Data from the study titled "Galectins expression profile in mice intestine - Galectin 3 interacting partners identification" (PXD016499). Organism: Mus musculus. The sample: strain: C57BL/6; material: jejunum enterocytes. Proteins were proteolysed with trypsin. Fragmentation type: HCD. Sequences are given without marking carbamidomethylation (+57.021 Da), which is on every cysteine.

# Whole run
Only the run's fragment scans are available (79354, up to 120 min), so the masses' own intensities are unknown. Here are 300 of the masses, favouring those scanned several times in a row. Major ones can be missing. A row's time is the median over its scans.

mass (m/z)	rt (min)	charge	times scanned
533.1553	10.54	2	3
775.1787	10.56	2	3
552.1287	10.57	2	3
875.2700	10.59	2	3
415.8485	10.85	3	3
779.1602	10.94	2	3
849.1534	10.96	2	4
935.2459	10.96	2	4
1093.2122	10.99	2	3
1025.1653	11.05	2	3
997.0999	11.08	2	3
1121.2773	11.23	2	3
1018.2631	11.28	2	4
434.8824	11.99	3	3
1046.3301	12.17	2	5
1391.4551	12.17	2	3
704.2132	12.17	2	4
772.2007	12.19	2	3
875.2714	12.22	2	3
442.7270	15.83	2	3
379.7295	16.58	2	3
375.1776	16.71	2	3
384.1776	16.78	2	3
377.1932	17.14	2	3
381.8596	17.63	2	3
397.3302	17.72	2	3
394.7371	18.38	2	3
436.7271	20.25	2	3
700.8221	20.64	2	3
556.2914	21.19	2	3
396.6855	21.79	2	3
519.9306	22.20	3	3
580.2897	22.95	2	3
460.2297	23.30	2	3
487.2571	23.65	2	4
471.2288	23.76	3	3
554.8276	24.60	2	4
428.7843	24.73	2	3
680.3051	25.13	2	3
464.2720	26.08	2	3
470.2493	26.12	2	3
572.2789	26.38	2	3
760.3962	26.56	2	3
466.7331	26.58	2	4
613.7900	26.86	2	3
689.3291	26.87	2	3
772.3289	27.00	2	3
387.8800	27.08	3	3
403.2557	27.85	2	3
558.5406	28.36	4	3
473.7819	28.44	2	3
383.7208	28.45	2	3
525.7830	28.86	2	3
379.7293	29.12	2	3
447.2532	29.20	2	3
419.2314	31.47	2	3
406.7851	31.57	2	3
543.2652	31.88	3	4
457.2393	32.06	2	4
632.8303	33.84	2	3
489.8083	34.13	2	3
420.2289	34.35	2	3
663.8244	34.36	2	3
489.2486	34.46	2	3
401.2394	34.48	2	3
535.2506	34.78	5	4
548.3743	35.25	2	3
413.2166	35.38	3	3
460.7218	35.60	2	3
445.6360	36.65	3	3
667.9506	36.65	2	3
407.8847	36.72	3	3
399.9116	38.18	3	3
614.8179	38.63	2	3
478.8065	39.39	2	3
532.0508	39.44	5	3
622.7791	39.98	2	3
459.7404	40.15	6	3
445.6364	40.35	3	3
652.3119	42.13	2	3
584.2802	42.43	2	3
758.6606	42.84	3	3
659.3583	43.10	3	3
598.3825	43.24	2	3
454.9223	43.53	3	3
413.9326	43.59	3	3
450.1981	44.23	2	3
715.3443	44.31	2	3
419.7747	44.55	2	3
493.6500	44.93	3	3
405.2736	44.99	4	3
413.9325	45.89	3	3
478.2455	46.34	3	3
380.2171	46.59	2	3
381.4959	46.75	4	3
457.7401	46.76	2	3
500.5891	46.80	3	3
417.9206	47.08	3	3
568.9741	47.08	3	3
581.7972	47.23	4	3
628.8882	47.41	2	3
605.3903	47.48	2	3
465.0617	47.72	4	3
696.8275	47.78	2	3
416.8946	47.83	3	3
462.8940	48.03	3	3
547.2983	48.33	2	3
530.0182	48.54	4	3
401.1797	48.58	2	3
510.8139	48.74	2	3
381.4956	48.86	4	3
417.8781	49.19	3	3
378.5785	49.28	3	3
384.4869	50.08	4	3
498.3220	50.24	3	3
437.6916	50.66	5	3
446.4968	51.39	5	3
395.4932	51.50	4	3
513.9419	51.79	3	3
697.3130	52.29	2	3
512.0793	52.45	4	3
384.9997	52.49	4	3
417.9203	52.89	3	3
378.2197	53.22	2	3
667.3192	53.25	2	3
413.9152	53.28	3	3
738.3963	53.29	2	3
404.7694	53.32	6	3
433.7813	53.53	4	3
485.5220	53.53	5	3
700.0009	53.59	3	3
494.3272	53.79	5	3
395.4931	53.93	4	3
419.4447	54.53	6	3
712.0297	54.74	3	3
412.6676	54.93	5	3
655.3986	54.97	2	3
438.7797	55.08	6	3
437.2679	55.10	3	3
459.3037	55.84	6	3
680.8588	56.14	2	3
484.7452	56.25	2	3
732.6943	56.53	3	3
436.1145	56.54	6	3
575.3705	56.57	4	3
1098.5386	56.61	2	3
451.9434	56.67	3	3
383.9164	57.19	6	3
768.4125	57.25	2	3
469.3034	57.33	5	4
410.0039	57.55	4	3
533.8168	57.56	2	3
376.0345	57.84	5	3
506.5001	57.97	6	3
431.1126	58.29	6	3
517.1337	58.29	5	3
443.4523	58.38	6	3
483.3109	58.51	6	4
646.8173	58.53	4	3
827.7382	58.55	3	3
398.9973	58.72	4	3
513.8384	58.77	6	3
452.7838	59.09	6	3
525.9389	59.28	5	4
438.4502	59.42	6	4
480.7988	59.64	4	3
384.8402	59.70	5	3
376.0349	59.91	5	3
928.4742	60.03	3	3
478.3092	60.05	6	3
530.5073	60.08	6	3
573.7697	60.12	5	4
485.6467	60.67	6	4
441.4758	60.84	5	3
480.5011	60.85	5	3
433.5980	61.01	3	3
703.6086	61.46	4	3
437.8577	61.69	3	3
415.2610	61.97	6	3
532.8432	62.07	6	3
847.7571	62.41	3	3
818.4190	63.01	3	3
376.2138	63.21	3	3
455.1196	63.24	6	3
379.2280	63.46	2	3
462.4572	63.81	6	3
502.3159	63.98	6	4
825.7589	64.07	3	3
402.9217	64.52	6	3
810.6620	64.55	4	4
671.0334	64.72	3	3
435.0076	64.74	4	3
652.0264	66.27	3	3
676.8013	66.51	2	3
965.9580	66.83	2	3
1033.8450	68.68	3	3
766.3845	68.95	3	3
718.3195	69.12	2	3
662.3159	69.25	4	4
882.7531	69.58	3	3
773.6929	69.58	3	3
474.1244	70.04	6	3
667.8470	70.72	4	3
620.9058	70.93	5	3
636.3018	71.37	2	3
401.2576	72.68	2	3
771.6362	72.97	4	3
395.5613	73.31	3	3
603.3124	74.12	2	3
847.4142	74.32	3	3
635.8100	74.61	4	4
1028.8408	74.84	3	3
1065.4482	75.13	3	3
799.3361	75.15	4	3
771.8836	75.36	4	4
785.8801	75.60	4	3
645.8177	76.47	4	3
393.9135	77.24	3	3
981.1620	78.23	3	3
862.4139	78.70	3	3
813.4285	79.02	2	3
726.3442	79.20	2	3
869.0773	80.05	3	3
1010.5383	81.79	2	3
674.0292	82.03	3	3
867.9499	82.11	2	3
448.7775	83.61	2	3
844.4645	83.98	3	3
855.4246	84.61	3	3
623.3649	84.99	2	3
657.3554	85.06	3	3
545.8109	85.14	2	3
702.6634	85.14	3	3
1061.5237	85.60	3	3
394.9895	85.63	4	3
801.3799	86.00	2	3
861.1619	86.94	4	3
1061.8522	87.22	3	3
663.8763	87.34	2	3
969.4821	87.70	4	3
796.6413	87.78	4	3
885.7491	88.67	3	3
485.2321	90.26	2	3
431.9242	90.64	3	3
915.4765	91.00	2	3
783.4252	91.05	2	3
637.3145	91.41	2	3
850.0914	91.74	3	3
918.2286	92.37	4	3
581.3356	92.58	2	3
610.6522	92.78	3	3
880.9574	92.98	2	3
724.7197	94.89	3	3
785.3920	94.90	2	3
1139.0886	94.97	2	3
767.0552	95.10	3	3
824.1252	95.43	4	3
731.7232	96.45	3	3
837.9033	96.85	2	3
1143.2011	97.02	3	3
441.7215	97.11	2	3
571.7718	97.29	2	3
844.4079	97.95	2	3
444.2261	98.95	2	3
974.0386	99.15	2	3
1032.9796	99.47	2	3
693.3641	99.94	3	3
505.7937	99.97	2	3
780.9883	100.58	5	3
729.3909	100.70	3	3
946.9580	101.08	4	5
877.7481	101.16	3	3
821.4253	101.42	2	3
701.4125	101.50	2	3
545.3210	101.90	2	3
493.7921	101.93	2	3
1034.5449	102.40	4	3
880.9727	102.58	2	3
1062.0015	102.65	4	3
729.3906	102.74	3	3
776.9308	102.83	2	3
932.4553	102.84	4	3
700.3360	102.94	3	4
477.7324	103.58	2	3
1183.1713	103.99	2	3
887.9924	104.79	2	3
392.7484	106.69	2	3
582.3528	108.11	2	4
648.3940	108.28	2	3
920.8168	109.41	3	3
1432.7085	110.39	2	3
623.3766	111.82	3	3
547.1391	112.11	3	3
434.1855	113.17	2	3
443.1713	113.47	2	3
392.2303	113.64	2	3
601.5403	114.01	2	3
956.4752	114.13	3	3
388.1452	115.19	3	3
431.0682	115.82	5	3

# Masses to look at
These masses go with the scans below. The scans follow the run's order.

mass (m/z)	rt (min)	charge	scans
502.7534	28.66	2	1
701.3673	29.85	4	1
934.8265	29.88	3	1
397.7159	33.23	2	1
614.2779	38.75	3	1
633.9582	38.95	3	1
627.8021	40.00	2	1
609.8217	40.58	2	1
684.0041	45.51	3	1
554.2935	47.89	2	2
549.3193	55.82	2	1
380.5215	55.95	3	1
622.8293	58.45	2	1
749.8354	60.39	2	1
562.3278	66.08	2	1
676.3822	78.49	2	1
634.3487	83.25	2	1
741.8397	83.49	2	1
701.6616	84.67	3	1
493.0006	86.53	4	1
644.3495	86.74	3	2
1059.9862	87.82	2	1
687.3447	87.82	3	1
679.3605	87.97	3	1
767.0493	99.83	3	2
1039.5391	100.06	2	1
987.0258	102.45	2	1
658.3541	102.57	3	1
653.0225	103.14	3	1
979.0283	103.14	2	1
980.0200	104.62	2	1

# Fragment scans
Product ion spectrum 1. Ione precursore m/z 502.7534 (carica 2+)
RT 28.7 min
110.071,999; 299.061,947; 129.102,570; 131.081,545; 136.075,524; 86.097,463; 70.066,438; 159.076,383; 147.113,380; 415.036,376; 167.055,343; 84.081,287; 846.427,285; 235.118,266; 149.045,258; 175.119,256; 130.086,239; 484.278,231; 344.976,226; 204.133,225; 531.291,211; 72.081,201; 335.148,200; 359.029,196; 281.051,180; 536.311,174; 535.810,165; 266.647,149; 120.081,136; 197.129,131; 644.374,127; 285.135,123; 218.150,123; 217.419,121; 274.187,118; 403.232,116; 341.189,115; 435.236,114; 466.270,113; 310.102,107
Proposed peptide: SASDLQEVR
Match probability: 99%
Ions assigned:
  131.081 a(2)
  86.097 imm L/I
  159.076 b(2)
  846.427 y(7)
  175.119 y(1)
  531.291 y(4)
  72.081 imm V
  644.374 y(5)
  274.187 y(2)
  403.232 y(3)

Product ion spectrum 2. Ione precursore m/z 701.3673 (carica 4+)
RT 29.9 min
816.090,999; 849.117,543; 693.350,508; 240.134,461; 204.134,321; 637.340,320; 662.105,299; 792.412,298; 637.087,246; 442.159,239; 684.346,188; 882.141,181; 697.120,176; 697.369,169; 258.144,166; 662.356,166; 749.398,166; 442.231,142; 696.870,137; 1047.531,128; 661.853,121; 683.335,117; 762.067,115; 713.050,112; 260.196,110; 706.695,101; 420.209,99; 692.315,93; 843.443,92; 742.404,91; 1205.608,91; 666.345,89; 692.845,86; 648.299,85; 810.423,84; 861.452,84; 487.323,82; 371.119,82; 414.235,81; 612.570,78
Proposed peptide: GTVVAEKDRPHEGTRPVHAVFVSEGK
Match probability: 90%
Ions assigned:
  816.090 y(22)+++
  849.117 y(23)+++
  240.134 b(3)-H2O
  204.134 y(2)
  637.340 y(23)++++ iso1
  662.105 y(24)++++ iso1
  792.412 y(21)+++
  637.087 y(23)++++
  882.141 y(24)+++
  697.120 precursor-NH3++++
  697.369 precursor-NH3++++ iso1
  258.144 b(3)
  662.356 y(24)++++ iso2
  749.398 y(20)+++
  696.870 precursor-H2O++++
  661.853 y(24)++++
  762.067 b(21)+++
  713.050 b(20)+++
  706.695 y(19)+++
  420.209 y(4)
  742.404 y(14)++
  666.345 y(6)

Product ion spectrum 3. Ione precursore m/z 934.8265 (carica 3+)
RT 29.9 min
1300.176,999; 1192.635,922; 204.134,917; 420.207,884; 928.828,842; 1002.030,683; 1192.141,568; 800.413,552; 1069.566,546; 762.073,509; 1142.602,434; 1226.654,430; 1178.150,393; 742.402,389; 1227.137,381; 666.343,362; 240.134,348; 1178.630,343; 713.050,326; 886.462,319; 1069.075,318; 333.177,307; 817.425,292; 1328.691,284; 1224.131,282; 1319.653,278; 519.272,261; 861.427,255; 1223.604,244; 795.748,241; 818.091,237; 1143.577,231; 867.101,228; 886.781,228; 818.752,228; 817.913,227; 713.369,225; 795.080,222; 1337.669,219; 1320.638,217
The same neutral mass as scan 2, in a different charge state and at about the same time. Recurring here: scan 2's y(2), y(4), y(6) and y(14)++.
Proposed peptide: GTVVAEKDRPHEGTRPVHAVFVSEGK
Match probability: 90%
Ions assigned:
  1300.176 b(24)++
  1192.635 b(22)++ iso1
  204.134 y(2)
  420.207 y(4)
  928.828 precursor-H2O+++
  1002.030 y(18)++
  1192.141 b(22)++
  800.413 b(8)
  1142.602 b(21)++
  1226.654 b(23)-H2O++
  742.402 y(14)++
  1227.137 b(23)-NH3++
  666.343 y(6)
  240.134 b(3)-H2O
  1069.075 b(20)++
  333.177 y(3)
  817.425 b(15)++
  1328.691 b(25)++
  1319.653 b(12)
  519.272 y(5)

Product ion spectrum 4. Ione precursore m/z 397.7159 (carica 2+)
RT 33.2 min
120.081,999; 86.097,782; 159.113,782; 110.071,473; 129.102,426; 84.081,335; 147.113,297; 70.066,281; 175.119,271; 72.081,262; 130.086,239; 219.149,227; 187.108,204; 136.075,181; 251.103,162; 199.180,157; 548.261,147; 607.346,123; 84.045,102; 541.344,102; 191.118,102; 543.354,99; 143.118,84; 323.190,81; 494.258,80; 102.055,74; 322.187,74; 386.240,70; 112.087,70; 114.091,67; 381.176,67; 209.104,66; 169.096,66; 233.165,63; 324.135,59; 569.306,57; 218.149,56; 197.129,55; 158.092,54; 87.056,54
Proposed peptide: unidentified

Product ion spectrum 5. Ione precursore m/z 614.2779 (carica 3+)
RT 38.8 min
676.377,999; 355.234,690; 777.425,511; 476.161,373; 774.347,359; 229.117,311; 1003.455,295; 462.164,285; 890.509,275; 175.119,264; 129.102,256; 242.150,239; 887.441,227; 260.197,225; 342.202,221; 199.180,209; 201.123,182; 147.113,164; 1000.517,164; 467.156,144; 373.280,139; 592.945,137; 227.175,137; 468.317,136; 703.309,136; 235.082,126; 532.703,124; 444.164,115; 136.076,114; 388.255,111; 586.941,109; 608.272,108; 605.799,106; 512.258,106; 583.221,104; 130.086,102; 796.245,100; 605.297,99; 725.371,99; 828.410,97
Proposed peptide: HN[Ammonia-loss]NCM[Oxidation]ASHLTPAVYAR
Match probability: 35%
Ions assigned:
  676.377 y(6)
  777.425 y(7)
  476.161 b(8)++
  890.509 y(8)
  175.119 y(1)
  467.156 b(8)-H2O++
  592.945 precursor-CH4SO+++
  235.082 b(2)
  532.703 b(9)++
  136.076 imm Y
  608.272 precursor-H2O+++
  796.245 b(7)-H2O

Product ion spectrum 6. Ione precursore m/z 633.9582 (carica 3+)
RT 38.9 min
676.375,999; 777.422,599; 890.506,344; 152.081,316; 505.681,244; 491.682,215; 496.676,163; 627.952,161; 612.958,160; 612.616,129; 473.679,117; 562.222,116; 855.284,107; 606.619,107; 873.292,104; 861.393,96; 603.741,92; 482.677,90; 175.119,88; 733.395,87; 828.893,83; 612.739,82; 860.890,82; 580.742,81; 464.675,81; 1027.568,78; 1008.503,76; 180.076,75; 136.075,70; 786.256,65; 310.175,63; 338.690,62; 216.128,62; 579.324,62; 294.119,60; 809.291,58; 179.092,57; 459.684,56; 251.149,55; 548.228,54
Proposed peptide: [Acetyl]-HNNCM[Oxidation]ASHLTPAVYAR
Match probability: 85%
Ions assigned:
  676.375 y(6)
  777.422 y(7)
  890.506 y(8)
  152.081 a(1)
  505.681 b(8)++
  496.676 b(8)-H2O++
  627.952 precursor-H2O+++
  562.222 b(9)++
  855.284 b(7)-H2O
  873.292 b(7)
  861.393 y(15)++ iso1
  603.741 b(10)-H2O++
  175.119 y(1)
  828.893 y(15)-CH4SO++
  612.739 b(10)++
  860.890 y(15)++
  1027.568 y(9)
  180.076 b(1)
  136.075 imm Y
  786.256 b(6)
  338.690 y(6)++
  579.324 y(5)
  294.119 b(2)
  809.291 b(7)-CH4SO
  251.149 int. HL

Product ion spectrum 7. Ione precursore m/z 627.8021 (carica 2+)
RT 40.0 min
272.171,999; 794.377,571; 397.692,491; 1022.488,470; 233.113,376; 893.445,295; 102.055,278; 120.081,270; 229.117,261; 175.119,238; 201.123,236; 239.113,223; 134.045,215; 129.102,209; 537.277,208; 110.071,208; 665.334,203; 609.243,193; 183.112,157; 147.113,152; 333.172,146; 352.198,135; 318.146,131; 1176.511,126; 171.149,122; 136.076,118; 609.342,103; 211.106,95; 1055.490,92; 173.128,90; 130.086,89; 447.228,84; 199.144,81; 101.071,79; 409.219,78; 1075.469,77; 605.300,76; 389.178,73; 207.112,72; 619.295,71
Proposed peptide: HTLGQQEVEVD
Match probability: 99%
Ions assigned:
  794.377 b(7)
  397.692 b(7)++
  1022.488 b(9)
  233.113 y(2)
  893.445 b(8)
  102.055 imm E
  229.117 int. EV
  201.123 int. EV-CO
  239.113 b(2)
  134.045 y(1)
  537.277 b(5)
  110.071 imm H
  665.334 b(6)
  333.172 b(6)++
  352.198 b(3)
  211.106 int. EV-H2O
  447.228 b(8)++
  101.071 imm Q
  409.219 b(4)
  389.178 b(7)-NH3++

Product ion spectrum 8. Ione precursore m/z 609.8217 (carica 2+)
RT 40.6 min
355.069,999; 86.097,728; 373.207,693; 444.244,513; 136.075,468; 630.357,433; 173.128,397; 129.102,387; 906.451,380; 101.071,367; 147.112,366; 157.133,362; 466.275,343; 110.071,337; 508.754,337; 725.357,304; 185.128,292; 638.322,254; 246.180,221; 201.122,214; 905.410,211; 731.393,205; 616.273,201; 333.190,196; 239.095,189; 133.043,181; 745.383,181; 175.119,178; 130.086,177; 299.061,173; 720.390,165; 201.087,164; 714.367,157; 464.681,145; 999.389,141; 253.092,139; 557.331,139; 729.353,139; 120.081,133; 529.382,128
Proposed peptide: LAQGEYIAPEK
Match probability: 99%
Ions assigned:
  86.097 imm L/I
  373.207 y(3)
  444.244 y(4)
  136.075 imm Y
  129.102 y(1)-H2O
  906.451 y(8)
  101.071 imm Q
  147.112 y(1)
  157.133 a(2)
  508.754 y(9)-H2O++
  185.128 b(2)
  130.086 y(1)-NH3
  720.390 y(6)
  557.331 y(5)

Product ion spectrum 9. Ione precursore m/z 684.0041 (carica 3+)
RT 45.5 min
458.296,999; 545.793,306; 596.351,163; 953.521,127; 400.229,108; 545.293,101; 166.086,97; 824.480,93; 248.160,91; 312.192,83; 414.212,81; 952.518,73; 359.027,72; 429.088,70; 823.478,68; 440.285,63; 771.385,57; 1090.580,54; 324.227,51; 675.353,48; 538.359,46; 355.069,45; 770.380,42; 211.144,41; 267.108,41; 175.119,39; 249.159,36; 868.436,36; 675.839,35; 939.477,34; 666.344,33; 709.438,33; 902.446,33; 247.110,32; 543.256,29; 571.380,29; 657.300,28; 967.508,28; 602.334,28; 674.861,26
Proposed peptide: VM[Oxidation]ENGLVSQHAYTVTGAEK
Match probability: 60%
Ions assigned:
  868.436 y(8)
  939.477 y(9)
  902.446 y(17)++
  247.110 b(2)
Likely co-fragmented peptide: YLHENLPVPQR, charge 2, m/z 683.37; its peaks: y(1) 175.119, y(3) 400.229, b(3) 414.212, b(4) 543.256, y(5) 596.351, b(5) 657.300, y(6) 709.438, b(6) 770.380, y(7) 823.478, y(8) 952.518

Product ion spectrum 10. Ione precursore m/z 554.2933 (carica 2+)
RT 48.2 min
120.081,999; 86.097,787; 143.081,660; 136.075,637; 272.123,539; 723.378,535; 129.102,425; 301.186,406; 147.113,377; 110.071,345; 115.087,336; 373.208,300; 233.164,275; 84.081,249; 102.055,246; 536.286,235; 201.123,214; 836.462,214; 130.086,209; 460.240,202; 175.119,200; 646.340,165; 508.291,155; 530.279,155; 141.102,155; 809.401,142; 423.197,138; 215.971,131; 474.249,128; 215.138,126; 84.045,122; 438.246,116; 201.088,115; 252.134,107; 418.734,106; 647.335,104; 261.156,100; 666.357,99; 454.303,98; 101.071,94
Proposed peptide: AAELGLDHPGK
Match probability: 99%
Ions assigned:
  86.097 imm L/I
  143.081 b(2)
  272.123 b(3)
  723.378 y(7)
  129.102 y(1)-H2O
  301.186 y(3)
  147.113 y(1)
  110.071 imm H
  115.087 a(2)
  84.081 imm K-NH3
  102.055 imm E
  836.462 y(8)
  130.086 y(1)-NH3
  423.197 int. GLDH
  474.249 y(9)-H2O++
  84.045 imm E-H2O
  438.246 y(4)
  201.088 int. AE
  418.734 y(8)++
  666.357 y(6)

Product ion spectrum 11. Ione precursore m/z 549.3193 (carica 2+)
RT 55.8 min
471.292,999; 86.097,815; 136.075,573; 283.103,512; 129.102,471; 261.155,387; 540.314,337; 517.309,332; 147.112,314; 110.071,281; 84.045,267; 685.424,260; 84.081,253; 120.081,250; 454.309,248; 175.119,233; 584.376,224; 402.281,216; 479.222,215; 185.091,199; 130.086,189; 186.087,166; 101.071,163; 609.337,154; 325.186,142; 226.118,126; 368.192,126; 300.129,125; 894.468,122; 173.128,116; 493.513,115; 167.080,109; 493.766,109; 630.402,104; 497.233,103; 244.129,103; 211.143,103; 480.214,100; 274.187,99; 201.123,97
Proposed peptide: QGNLTLPLNK
Match probability: 99%
Ions assigned:
  471.292 y(4)
  86.097 imm L/I
  283.103 b(3)-NH3
  129.102 y(1)-H2O
  261.155 y(2)
  540.314 precursor-H2O++
  147.112 y(1)
  84.045 imm Q-NH3
  685.424 y(6)
  84.081 imm K-NH3
  584.376 y(5)
  130.086 y(1)-NH3
  186.087 b(2)
  101.071 a(1)
  609.337 b(6)-H2O
  325.186 int. PLN
  300.129 b(3)
  497.233 b(5)-NH3
  244.129 y(2)-NH3
  211.143 int. LP

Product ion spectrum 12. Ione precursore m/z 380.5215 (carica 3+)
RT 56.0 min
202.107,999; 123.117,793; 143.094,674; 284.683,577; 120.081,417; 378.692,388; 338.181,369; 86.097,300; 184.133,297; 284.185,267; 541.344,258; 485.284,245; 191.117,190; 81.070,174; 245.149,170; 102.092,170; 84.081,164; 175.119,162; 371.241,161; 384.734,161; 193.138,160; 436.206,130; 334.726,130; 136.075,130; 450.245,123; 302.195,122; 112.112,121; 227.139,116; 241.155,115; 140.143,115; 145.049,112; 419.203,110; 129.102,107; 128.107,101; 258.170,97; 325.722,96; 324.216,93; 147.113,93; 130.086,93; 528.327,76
Proposed peptide: [Delta:H(2)C(2)]-LEDFRDYR
Match probability: 65%
Ions assigned:
  120.081 imm F
  378.692 y(5)++
  338.181 y(2)
  86.097 imm L/I
  175.119 y(1)
  436.206 y(6)++
  136.075 imm Y
  112.112 a(1)
  241.155 a(2)
  419.203 int. DFR

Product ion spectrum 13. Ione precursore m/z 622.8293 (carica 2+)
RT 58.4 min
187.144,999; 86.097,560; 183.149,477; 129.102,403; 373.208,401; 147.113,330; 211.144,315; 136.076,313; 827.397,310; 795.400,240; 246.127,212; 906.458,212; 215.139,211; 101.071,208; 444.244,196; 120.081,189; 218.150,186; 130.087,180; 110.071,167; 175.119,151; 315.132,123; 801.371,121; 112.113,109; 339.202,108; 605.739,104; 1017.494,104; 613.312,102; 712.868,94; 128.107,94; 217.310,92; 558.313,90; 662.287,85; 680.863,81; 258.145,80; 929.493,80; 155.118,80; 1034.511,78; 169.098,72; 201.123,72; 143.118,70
Relative to scan 8, the neutral mass is about 26.02 Da heavier. Shared peaks include that scan's y(1), y(3), y(4) and y(8). Moved by the same mass: that scan's b(2) to 211.144.
Proposed peptide: [Delta:H(2)C(2)]-LAQGEYIAPEK
Match probability: 85%
Ions assigned:
  86.097 imm L/I
  183.149 a(2)
  129.102 y(1)-H2O
  373.208 y(3)
  147.113 y(1)
  211.144 b(2)
  136.076 imm Y
  906.458 y(8)
  101.071 imm Q
  444.244 y(4)
  130.087 y(1)-NH3
  315.132 int. QGE
  112.113 a(1)
  339.202 b(3)
  1017.494 y(9)-NH3
  258.145 y(2)-H2O
  1034.511 y(9)
  169.098 int. AP

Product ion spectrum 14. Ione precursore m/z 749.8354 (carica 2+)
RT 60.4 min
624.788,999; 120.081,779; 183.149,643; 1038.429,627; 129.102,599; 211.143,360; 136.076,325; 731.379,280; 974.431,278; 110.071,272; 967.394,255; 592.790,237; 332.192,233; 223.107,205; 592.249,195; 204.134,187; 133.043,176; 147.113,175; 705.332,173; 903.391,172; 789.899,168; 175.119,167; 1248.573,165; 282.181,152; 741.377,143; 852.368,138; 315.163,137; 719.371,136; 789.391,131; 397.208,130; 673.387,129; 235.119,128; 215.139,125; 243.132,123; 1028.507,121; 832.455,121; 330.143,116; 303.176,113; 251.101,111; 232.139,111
Proposed peptide: YSPIADM[Oxidation]LCEAGR
Match probability: 99%
Ions assigned:
  624.788 y(11)++
  1038.429 y(9)
  136.076 imm Y
  974.431 y(9)-CH4SO
  967.394 y(8)
  592.790 y(11)-CH4SO++
  223.107 a(2)
  592.249 y(5)
  133.043 imm C(cam)
  705.332 y(6)
  903.391 y(8)-CH4SO
  175.119 y(1)
  1248.573 y(11)
  282.181 int. PIA
  852.368 y(7)
  397.208 int. PIAD
  330.143 b(3)-H2O
  303.176 y(3)
  251.101 b(2)
  232.139 y(2)

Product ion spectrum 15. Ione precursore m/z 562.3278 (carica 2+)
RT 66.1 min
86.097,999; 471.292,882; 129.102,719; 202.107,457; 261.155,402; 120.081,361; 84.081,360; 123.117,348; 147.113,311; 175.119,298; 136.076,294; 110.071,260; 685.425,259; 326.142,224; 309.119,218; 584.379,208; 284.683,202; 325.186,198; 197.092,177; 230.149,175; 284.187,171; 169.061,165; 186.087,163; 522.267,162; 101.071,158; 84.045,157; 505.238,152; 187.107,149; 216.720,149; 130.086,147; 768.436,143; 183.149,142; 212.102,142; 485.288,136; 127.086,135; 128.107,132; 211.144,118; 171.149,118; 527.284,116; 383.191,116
Compared with scan 11, the neutral mass is about 26.02 Da heavier. The peaks in common include scan 11's y(1), y(2), y(4), y(5) and y(6). Moved by the same mass: scan 11's b(2) to 212.102, b(3) to 326.142.
Proposed peptide: [Delta:H(2)C(2)]-QGNLTLPLNK
Match probability: 85%
Ions assigned:
  86.097 imm L/I
  471.292 y(4)
  129.102 y(1)-H2O
  261.155 y(2)
  84.081 imm K-NH3
  147.113 y(1)
  685.425 y(6)
  326.142 b(3)
  309.119 b(3)-NH3
  584.379 y(5)
  325.186 int. PLN
  522.267 b(5)-H2O
  101.071 imm Q
  84.045 imm Q-NH3
  130.086 y(1)-NH3
  183.149 int. LP-CO
  212.102 b(2)
  485.288 y(9)++
  127.086 a(1)
  211.144 int. LP

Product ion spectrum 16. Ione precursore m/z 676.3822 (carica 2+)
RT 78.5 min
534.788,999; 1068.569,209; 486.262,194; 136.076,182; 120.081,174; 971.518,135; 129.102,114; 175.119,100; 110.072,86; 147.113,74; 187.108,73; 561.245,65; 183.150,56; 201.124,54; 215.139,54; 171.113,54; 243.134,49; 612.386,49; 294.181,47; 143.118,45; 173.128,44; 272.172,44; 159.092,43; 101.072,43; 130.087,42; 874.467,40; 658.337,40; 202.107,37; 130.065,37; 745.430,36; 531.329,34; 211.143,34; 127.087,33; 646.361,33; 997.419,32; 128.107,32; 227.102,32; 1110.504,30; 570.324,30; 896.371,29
Proposed peptide: GLIPPEVDSVAVR
Match probability: 99%
Ions assigned:
  534.788 y(10)++
  1068.569 y(10)
  486.262 y(9)++
  971.518 y(9)
  175.119 y(1)
  187.108 int. SV
  183.150 int. IP-CO
  171.113 b(2)
  143.118 a(2)
  874.467 y(8)
  531.329 y(5)
  211.143 int. IP
  646.361 y(6)
  227.102 int. PE

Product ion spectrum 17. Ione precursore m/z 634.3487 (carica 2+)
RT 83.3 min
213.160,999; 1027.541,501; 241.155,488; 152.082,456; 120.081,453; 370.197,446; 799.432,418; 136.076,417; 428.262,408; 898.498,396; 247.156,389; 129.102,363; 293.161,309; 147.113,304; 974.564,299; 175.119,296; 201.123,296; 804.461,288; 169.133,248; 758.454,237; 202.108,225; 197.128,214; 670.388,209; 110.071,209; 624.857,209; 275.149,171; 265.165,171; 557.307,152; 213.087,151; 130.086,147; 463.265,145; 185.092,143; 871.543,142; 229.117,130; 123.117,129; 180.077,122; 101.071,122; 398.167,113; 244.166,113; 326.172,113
Proposed peptide: [Delta:H(2)C(2)]-TLEVEIEPGVR
Match probability: 75%
Ions assigned:
  213.160 a(2)
  1027.541 y(9)
  241.155 b(2)
  370.197 b(3)
  799.432 y(7)
  428.262 y(4)
  898.498 y(8)
  175.119 y(1)
  670.388 y(6)
  557.307 y(5)

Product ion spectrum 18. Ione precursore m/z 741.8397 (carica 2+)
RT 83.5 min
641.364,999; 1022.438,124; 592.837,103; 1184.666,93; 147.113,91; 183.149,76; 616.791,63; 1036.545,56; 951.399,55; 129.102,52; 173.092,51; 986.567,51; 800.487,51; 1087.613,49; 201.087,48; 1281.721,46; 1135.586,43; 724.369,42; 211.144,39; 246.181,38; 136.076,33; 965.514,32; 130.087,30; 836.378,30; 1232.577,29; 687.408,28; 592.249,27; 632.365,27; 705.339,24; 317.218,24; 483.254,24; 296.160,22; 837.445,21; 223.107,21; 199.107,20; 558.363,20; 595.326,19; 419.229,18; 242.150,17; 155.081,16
Against scan 14, the neutral mass is about 15.99 Da lighter. The peaks in common include scan 14's y(5) and y(6). Shifted by that mass, divided by the ion's charge: scan 14's y(7) to 836.378, y(8) to 951.399, y(9) to 1022.438, y(11) to 1232.577, y(11)++ to 616.791.
Proposed peptide: YSPIADMLCEAGR
Match probability: 99%
Ions assigned:
  1022.438 y(9)
  616.791 y(11)++
  951.399 y(8)
  136.076 imm Y
  836.378 y(7)
  1232.577 y(11)
  592.249 y(5)
  705.339 y(6)
  223.107 a(2)
Likely co-fragmented peptide: AEPPTWLELQAVK, charge 2, m/z 741.41; its peaks: y(1) 147.113, b(2) 201.087, y(2) 246.181, y(3) 317.218, y(5) 558.363, y(6) 687.408, y(7) 800.487, y(8) 986.567, y(9) 1087.613, y(10) 1184.666, y(11) 1281.721

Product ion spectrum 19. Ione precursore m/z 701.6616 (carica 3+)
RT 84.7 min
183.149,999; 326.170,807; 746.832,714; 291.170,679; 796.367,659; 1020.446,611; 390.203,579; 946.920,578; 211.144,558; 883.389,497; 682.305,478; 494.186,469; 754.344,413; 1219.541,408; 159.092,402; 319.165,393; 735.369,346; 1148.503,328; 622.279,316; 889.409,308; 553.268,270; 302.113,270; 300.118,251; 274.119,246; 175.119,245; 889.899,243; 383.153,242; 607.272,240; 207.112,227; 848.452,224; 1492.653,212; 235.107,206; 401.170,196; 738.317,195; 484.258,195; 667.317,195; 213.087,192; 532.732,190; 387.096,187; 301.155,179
Proposed peptide: [Delta:H(2)C(2)]-LADWVCLAQHESNYNTR
Match probability: 70%
Ions assigned:
  183.149 a(2)
  326.170 b(3)
  746.832 y(12)++
  796.367 y(13)++
  1020.446 y(8)
  946.920 y(15)++
  211.144 b(2)
  883.389 y(7)
  494.186 int. ESNY
  754.344 y(6)
  1219.541 y(10)
  159.092 imm W
  1148.503 y(9)
  889.409 y(14)++
  553.268 y(4)
  302.113 int. DW
  274.119 int. CL
  175.119 y(1)
  1492.653 y(12)
  738.317 y(12)-NH3++
  667.317 y(5)

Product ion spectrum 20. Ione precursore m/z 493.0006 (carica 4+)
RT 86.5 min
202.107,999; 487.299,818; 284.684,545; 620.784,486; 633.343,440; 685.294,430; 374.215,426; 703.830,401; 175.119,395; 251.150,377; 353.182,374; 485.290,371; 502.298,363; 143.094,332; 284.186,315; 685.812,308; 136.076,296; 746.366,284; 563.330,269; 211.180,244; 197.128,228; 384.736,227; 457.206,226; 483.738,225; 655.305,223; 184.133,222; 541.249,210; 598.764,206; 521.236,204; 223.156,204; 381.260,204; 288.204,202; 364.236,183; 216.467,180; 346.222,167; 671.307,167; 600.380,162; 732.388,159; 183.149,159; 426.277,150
Proposed peptide: HLLQAPLDDAQEILQAR, carrying a calcium ion in place of two protons (+37.947 Da) at an undetermined site
Match probability: 90%
Ions assigned:
  487.299 y(4)
  620.784 b(11)++
  374.215 y(3)
  703.830 y(12)++
  175.119 y(1)
  251.150 b(2)
  563.330 b(5)
  655.305 y(11)++
  541.249 y(9)++
  598.764 y(10)++
  521.236 b(9)++
  223.156 a(2)
  364.236 b(3)
  346.222 b(3)-H2O
  600.380 y(5)

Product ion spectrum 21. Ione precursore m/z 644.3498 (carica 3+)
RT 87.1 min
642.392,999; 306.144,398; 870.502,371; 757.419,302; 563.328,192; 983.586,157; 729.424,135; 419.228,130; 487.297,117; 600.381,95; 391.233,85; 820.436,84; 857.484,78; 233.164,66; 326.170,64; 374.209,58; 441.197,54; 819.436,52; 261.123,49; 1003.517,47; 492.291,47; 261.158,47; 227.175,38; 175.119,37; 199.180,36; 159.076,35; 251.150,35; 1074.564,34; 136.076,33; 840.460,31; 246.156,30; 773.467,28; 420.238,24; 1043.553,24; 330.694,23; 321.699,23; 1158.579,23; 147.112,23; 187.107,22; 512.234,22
Compared with scan 20, this peptide measures about 37.95 Da lighter. Shared peaks include that scan's b(2), b(5), y(1), y(3), y(4) and y(5).
Proposed peptide: HLLQAPLDDAQEILQAR
Match probability: 99%
Ions assigned:
  563.328 b(5)
  729.424 y(6)
  487.297 y(4)
  600.381 y(5)
  857.484 y(7)
  326.170 int. PLD
  374.209 y(3)
  441.197 int. PLDD
  1003.517 b(9)
  492.291 b(4)
  175.119 y(1)
  251.150 b(2)
  1074.564 b(10)
  840.460 y(7)-NH3
  246.156 y(2)
  773.467 b(7)
  420.238 y(7)-H2O++
  1043.553 y(9)
  330.694 b(6)++
  1158.579 y(10)
  512.234 int. PLDDA

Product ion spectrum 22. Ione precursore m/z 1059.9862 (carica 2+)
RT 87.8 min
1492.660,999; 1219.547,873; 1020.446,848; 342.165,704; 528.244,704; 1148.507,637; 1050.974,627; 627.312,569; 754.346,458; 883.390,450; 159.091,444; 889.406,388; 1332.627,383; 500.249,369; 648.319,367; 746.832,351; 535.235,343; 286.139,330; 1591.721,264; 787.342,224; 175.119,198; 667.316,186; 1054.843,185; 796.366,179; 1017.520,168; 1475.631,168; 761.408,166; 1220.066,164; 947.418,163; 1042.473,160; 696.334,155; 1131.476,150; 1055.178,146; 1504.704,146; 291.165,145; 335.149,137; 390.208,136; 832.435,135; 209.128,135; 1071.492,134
Proposed peptide: [Acetyl]-LADWVCLAQHESNYNTR
Match probability: 85%
Ions assigned:
  1492.660 y(12)
  1219.547 y(10)
  1020.446 y(8)
  342.165 b(3)
  528.244 b(4)
  1148.507 y(9)
  1050.974 precursor-H2O++
  627.312 b(5)
  754.346 y(6)
  883.390 y(7)
  159.091 imm W
  889.406 y(14)++
  1332.627 y(11)
  500.249 a(4)
  746.832 y(12)++
  1591.721 y(13)
  787.342 b(6)
  175.119 y(1)
  667.316 y(5)
  796.366 y(13)++
  1475.631 y(12)-NH3
  1131.476 y(9)-NH3
  390.208 y(3)
  209.128 b(2)-H2O

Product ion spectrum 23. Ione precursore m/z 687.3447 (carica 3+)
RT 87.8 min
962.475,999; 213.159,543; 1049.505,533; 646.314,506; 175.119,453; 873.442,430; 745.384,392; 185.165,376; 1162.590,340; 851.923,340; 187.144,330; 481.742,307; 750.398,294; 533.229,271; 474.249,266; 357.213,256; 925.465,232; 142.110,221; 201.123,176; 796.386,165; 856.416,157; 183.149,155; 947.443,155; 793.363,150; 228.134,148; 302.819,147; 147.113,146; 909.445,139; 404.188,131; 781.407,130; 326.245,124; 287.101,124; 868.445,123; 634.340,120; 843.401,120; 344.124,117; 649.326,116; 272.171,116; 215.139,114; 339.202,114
Proposed peptide: KLDPDSIPSPIQVIENDR and an aluminium ion in place of three protons (+23.958 Da), position not fixed by the fragments
Match probability: 40%
Ions assigned:
  646.314 y(5)
  175.119 y(1)
  873.442 y(7)
  745.384 y(6)
  533.229 y(4)
  357.213 b(3)
  856.416 y(7)-NH3
  793.363 b(7)
  404.188 y(3)
  634.340 y(11)++
  843.401 y(15)-H2O++
  649.326 b(12)-H2O++
  339.202 b(3)-H2O

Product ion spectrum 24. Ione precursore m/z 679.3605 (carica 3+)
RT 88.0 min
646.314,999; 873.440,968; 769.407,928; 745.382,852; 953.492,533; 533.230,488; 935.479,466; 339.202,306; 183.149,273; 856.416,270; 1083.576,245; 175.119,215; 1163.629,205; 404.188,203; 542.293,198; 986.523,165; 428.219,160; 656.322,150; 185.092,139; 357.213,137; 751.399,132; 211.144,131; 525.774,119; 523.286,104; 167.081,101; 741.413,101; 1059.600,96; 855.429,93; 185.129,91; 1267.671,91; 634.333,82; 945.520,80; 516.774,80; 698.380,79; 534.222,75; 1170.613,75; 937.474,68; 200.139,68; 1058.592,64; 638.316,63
Proposed peptide: KLDPDSIPSPIQVIENDR
Match probability: 99%
Ions assigned:
  646.314 y(5)
  873.440 y(7)
  769.407 b(7)
  745.382 y(6)
  953.492 b(9)
  533.230 y(4)
  935.479 b(9)-H2O
  339.202 b(3)-H2O
  183.149 int. IP-CO
  856.416 y(7)-NH3
  1083.576 y(9)
  175.119 y(1)
  1163.629 b(11)
  404.188 y(3)
  542.293 y(9)++
  986.523 y(8)
  428.219 y(7)-H2O++
  656.322 b(6)
  185.092 int. PS
  357.213 b(3)
  751.399 b(7)-H2O
  211.144 int. IP
  525.774 b(10)++
  523.286 int. PSPIQ
  167.081 int. PS-H2O
  741.413 a(7)
  855.429 y(7)-H2O
  1267.671 y(11)
  634.333 y(11)++
  516.774 b(10)-H2O++
  1170.613 y(10)
  638.316 b(6)-H2O

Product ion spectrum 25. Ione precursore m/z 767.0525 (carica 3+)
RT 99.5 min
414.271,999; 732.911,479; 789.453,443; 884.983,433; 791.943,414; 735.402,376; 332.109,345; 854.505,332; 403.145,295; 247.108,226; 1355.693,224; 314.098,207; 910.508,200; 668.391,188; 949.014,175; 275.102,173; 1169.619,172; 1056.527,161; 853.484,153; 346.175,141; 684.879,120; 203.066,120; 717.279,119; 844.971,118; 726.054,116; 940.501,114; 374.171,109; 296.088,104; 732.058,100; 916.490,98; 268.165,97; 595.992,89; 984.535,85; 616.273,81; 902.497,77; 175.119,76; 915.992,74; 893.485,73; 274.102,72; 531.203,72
Proposed peptide: [Acetyl]-SSDAQWLTAEERDQLIPGLK
Match probability: 90%
Ions assigned:
  414.271 y(4)
  884.983 y(15)++
  791.943 y(14)++
  735.402 y(13)++
  332.109 b(3)
  403.145 b(4)
  314.098 b(3)-H2O
  949.014 y(16)++
  684.879 y(12)++
  203.066 int. SD
  717.279 b(6)
  940.501 y(16)-NH3++
  268.165 int. IPG
  984.535 y(17)++
  274.102 int. SDA
  531.203 b(5)

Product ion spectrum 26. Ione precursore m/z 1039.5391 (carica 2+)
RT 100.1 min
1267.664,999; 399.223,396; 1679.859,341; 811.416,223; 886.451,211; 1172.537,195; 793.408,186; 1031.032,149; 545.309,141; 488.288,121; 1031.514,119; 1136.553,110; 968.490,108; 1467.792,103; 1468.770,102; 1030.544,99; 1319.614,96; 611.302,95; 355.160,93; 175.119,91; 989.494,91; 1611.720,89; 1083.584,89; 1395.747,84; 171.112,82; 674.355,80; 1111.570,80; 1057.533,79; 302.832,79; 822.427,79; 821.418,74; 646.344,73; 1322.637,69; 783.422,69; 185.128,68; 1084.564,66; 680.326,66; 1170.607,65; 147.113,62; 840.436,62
Proposed peptide: [Acetyl]-KLDPDSIPSPIQVIENDR
Match probability: 35%
Ions assigned:
  1267.664 y(11)
  399.223 b(3)
  1679.859 y(15)
  811.416 b(7)
  886.451 b(16)-NH3++
  793.408 b(7)-H2O
  1031.032 precursor-NH3++
  1467.792 y(13)
  1030.544 precursor-H2O++
  611.302 b(5)
  175.119 y(1)
  1083.584 y(9)
  171.112 b(1)
  783.422 a(7)
  680.326 b(6)-H2O
  1170.607 y(10)
  840.436 y(15)++

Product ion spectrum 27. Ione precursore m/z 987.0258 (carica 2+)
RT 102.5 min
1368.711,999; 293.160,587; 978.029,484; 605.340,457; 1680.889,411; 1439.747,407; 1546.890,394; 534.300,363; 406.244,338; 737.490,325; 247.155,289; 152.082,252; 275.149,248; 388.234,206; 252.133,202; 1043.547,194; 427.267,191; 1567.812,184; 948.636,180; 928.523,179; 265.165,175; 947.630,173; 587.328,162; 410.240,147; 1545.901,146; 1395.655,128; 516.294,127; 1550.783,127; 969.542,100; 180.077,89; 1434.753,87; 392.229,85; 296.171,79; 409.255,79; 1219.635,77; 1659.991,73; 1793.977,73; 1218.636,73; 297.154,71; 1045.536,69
Proposed peptide: [Acetyl]-HLLQAPLDDAQEILQAR
Match probability: 40%
Ions assigned:
  1368.711 y(12)
  293.160 b(2)
  605.340 b(5)
  1680.889 y(15)
  1439.747 y(13)
  534.300 b(4)
  406.244 b(3)
  152.082 a(1)
  275.149 b(2)-H2O
  388.234 b(3)-H2O
  1043.547 y(9)
  1567.812 y(14)
  928.523 y(8)
  265.165 a(2)
  587.328 b(5)-H2O
  410.240 int. LQAP
  516.294 b(4)-H2O
  1550.783 y(14)-NH3
  180.077 b(1)
  1793.977 y(16)
  297.154 int. QAP
  1045.536 b(9)

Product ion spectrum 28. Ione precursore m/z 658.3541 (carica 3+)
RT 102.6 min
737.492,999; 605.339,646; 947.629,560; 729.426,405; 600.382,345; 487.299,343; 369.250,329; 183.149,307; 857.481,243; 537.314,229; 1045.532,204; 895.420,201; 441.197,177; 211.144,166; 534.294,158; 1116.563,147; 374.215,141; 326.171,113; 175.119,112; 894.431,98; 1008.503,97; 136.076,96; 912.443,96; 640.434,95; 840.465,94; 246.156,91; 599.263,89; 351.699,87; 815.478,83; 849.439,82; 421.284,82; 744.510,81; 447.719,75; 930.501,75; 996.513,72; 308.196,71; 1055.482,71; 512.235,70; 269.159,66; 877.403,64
Compared with scan 21, the neutral mass is about 42.01 Da heavier. Shared peaks include scan 21's y(1), y(2), y(3), y(4), y(5), y(6) and y(7). Shifted by that mass, divided by the ion's charge: that scan's b(5) to 605.339, b(6)++ to 351.699, b(7) to 815.478, b(9) to 1045.532, b(10) to 1116.563.
Proposed peptide: [Acetyl]-HLLQAPLDDAQEILQAR
Match probability: 70%
Ions assigned:
  605.339 b(5)
  729.426 y(6)
  600.382 y(5)
  487.299 y(4)
  183.149 int. PL-CO
  857.481 y(7)
  1045.532 b(9)
  441.197 int. PLDD
  211.144 int. PL
  1116.563 b(10)
  374.215 y(3)
  326.171 int. PLD
  175.119 y(1)
  840.465 y(7)-NH3
  246.156 y(2)
  351.699 b(6)++
  815.478 b(7)
  930.501 b(8)
  512.235 int. PLDDA

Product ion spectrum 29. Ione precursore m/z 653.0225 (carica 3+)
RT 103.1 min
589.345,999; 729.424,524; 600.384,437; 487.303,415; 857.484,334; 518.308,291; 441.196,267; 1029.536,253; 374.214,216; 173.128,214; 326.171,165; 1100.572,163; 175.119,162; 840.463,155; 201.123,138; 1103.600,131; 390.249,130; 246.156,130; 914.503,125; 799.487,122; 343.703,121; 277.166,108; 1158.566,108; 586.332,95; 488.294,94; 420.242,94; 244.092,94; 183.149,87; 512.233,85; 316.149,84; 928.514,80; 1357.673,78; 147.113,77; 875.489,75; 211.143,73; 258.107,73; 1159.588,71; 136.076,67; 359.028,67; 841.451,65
Against scan 21, the neutral mass is about 26.02 Da heavier. The peaks in common include scan 21's y(1), y(2), y(3), y(4), y(5), y(6), y(7) and y(10). Shifted by that mass, divided by the ion's charge: scan 21's b(2) to 277.166, b(4) to 518.308, b(5) to 589.345, b(6)++ to 343.703, b(7) to 799.487.
Proposed peptide: [Delta:H(2)C(2)]-HLLQAPLDDAQEILQAR
Match probability: 80%
Ions assigned:
  589.345 b(5)
  729.424 y(6)
  600.384 y(5)
  487.303 y(4)
  857.484 y(7)
  518.308 b(4)
  441.196 int. PLDD
  1029.536 b(9)
  374.214 y(3)
  326.171 int. PLD
  1100.572 b(10)
  175.119 y(1)
  840.463 y(7)-NH3
  390.249 b(3)
  246.156 y(2)
  914.503 b(8)
  799.487 b(7)
  343.703 b(6)++
  277.166 b(2)
  1158.566 y(10)
  420.242 y(7)-H2O++
  183.149 int. PL-CO
  512.233 int. PLDDA
  928.514 y(8)
  1357.673 b(12)
  211.143 int. PL
  258.107 int. QE

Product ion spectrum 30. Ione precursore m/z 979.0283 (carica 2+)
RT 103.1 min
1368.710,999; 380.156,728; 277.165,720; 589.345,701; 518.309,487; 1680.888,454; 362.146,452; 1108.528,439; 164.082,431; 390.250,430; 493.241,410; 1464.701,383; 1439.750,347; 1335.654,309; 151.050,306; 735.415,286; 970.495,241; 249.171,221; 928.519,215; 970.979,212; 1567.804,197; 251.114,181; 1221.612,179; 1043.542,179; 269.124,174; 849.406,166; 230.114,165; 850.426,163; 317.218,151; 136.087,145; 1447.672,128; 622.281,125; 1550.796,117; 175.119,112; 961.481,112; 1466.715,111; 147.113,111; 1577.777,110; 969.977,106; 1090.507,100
Compared with scan 21, this peptide measures about 26.01 Da heavier. The peaks in common include that scan's y(1) and y(9). Shifted by that mass: scan 21's b(2) to 277.165, b(4) to 518.309, b(5) to 589.345.
Proposed peptide: [Delta:H(2)C(2)]-HLLQAPLDDAQEILQAR
Match probability: 85%
Ions assigned:
  1368.710 y(12)
  277.165 b(2)
  589.345 b(5)
  518.309 b(4)
  1680.888 y(15)
  164.082 b(1)
  390.250 b(3)
  1439.750 y(13)
  249.171 a(2)
  928.519 y(8)
  1567.804 y(14)
  1043.542 y(9)
  136.087 a(1)
  175.119 y(1)

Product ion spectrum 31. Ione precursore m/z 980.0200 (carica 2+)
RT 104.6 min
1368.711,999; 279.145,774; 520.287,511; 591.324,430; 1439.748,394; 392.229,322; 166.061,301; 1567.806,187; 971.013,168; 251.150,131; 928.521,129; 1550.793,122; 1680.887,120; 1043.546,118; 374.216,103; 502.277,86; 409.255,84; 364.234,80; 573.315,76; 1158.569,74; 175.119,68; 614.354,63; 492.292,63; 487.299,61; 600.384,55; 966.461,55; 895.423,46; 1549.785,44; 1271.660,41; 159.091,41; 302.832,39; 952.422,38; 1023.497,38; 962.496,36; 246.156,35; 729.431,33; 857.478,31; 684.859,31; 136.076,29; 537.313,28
Compared with scan 21, this peptide measures about 28.00 Da heavier. Recurring here: scan 21's y(2), y(3), y(4), y(5), y(6), y(7), y(9) and y(10). Shifted by that mass: that scan's b(2) to 279.145, b(4) to 520.287, b(5) to 591.324.
Proposed peptide: [Formyl]-HLLQAPLDDAQEILQAR
Match probability: 90%
Ions assigned:
  1368.711 y(12)
  279.145 b(2)
  520.287 b(4)
  591.324 b(5)
  1439.748 y(13)
  392.229 b(3)
  166.061 b(1)
  1567.806 y(14)
  971.013 precursor-H2O++
  251.150 a(2)
  928.521 y(8)
  1550.793 y(14)-NH3
  1680.887 y(15)
  1043.546 y(9)
  374.216 y(3)
  502.277 b(4)-H2O
  364.234 a(3)
  573.315 b(5)-H2O
  1158.569 y(10)
  175.119 y(1)
  492.292 a(4)
  487.299 y(4)
  600.384 y(5)
  1549.785 y(14)-H2O
  1271.660 y(11)
  246.156 y(2)
  729.431 y(6)
  857.478 y(7)
  684.859 y(12)++

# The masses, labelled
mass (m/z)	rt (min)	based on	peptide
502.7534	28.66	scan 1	SASDLQEVR
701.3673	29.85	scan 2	GTVVAEKDRPHEGTRPVHAVFVSEGK
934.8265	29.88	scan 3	GTVVAEKDRPHEGTRPVHAVFVSEGK
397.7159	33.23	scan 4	unknown
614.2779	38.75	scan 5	HN[Ammonia-loss]NCM[Oxidation]ASHLTPAVYAR (only a guess)
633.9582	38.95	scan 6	[Acetyl]-HNNCM[Oxidation]ASHLTPAVYAR
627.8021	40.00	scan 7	HTLGQQEVEVD
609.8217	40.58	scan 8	LAQGEYIAPEK
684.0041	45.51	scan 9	VM[Oxidation]ENGLVSQHAYTVTGAEK (uncertain)
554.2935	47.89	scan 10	AAELGLDHPGK
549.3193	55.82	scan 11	QGNLTLPLNK
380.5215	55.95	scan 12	[Delta:H(2)C(2)]-LEDFRDYR (uncertain)
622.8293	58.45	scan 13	[Delta:H(2)C(2)]-LAQGEYIAPEK
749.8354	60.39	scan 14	YSPIADM[Oxidation]LCEAGR
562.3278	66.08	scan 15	[Delta:H(2)C(2)]-QGNLTLPLNK
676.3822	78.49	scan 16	GLIPPEVDSVAVR
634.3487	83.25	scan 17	[Delta:H(2)C(2)]-TLEVEIEPGVR (uncertain)
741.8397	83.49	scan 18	YSPIADMLCEAGR
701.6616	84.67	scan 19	[Delta:H(2)C(2)]-LADWVCLAQHESNYNTR (uncertain)
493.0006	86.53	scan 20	HLLQAPLDDAQEILQAR with a calcium ion in place of two protons (+37.947 Da); the site is not settled
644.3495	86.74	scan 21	HLLQAPLDDAQEILQAR
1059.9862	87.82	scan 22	[Acetyl]-LADWVCLAQHESNYNTR
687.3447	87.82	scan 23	KLDPDSIPSPIQVIENDR with an aluminium ion in place of three protons (+23.958 Da); the site is not settled (only a guess)
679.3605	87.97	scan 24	KLDPDSIPSPIQVIENDR
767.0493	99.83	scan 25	[Acetyl]-SSDAQWLTAEERDQLIPGLK
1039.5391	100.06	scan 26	[Acetyl]-KLDPDSIPSPIQVIENDR (only a guess)
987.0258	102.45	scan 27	[Acetyl]-HLLQAPLDDAQEILQAR (only a guess)
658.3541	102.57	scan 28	[Acetyl]-HLLQAPLDDAQEILQAR (uncertain)
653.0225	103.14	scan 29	[Delta:H(2)C(2)]-HLLQAPLDDAQEILQAR (uncertain)
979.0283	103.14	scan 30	[Delta:H(2)C(2)]-HLLQAPLDDAQEILQAR
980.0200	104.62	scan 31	[Formyl]-HLLQAPLDDAQEILQAR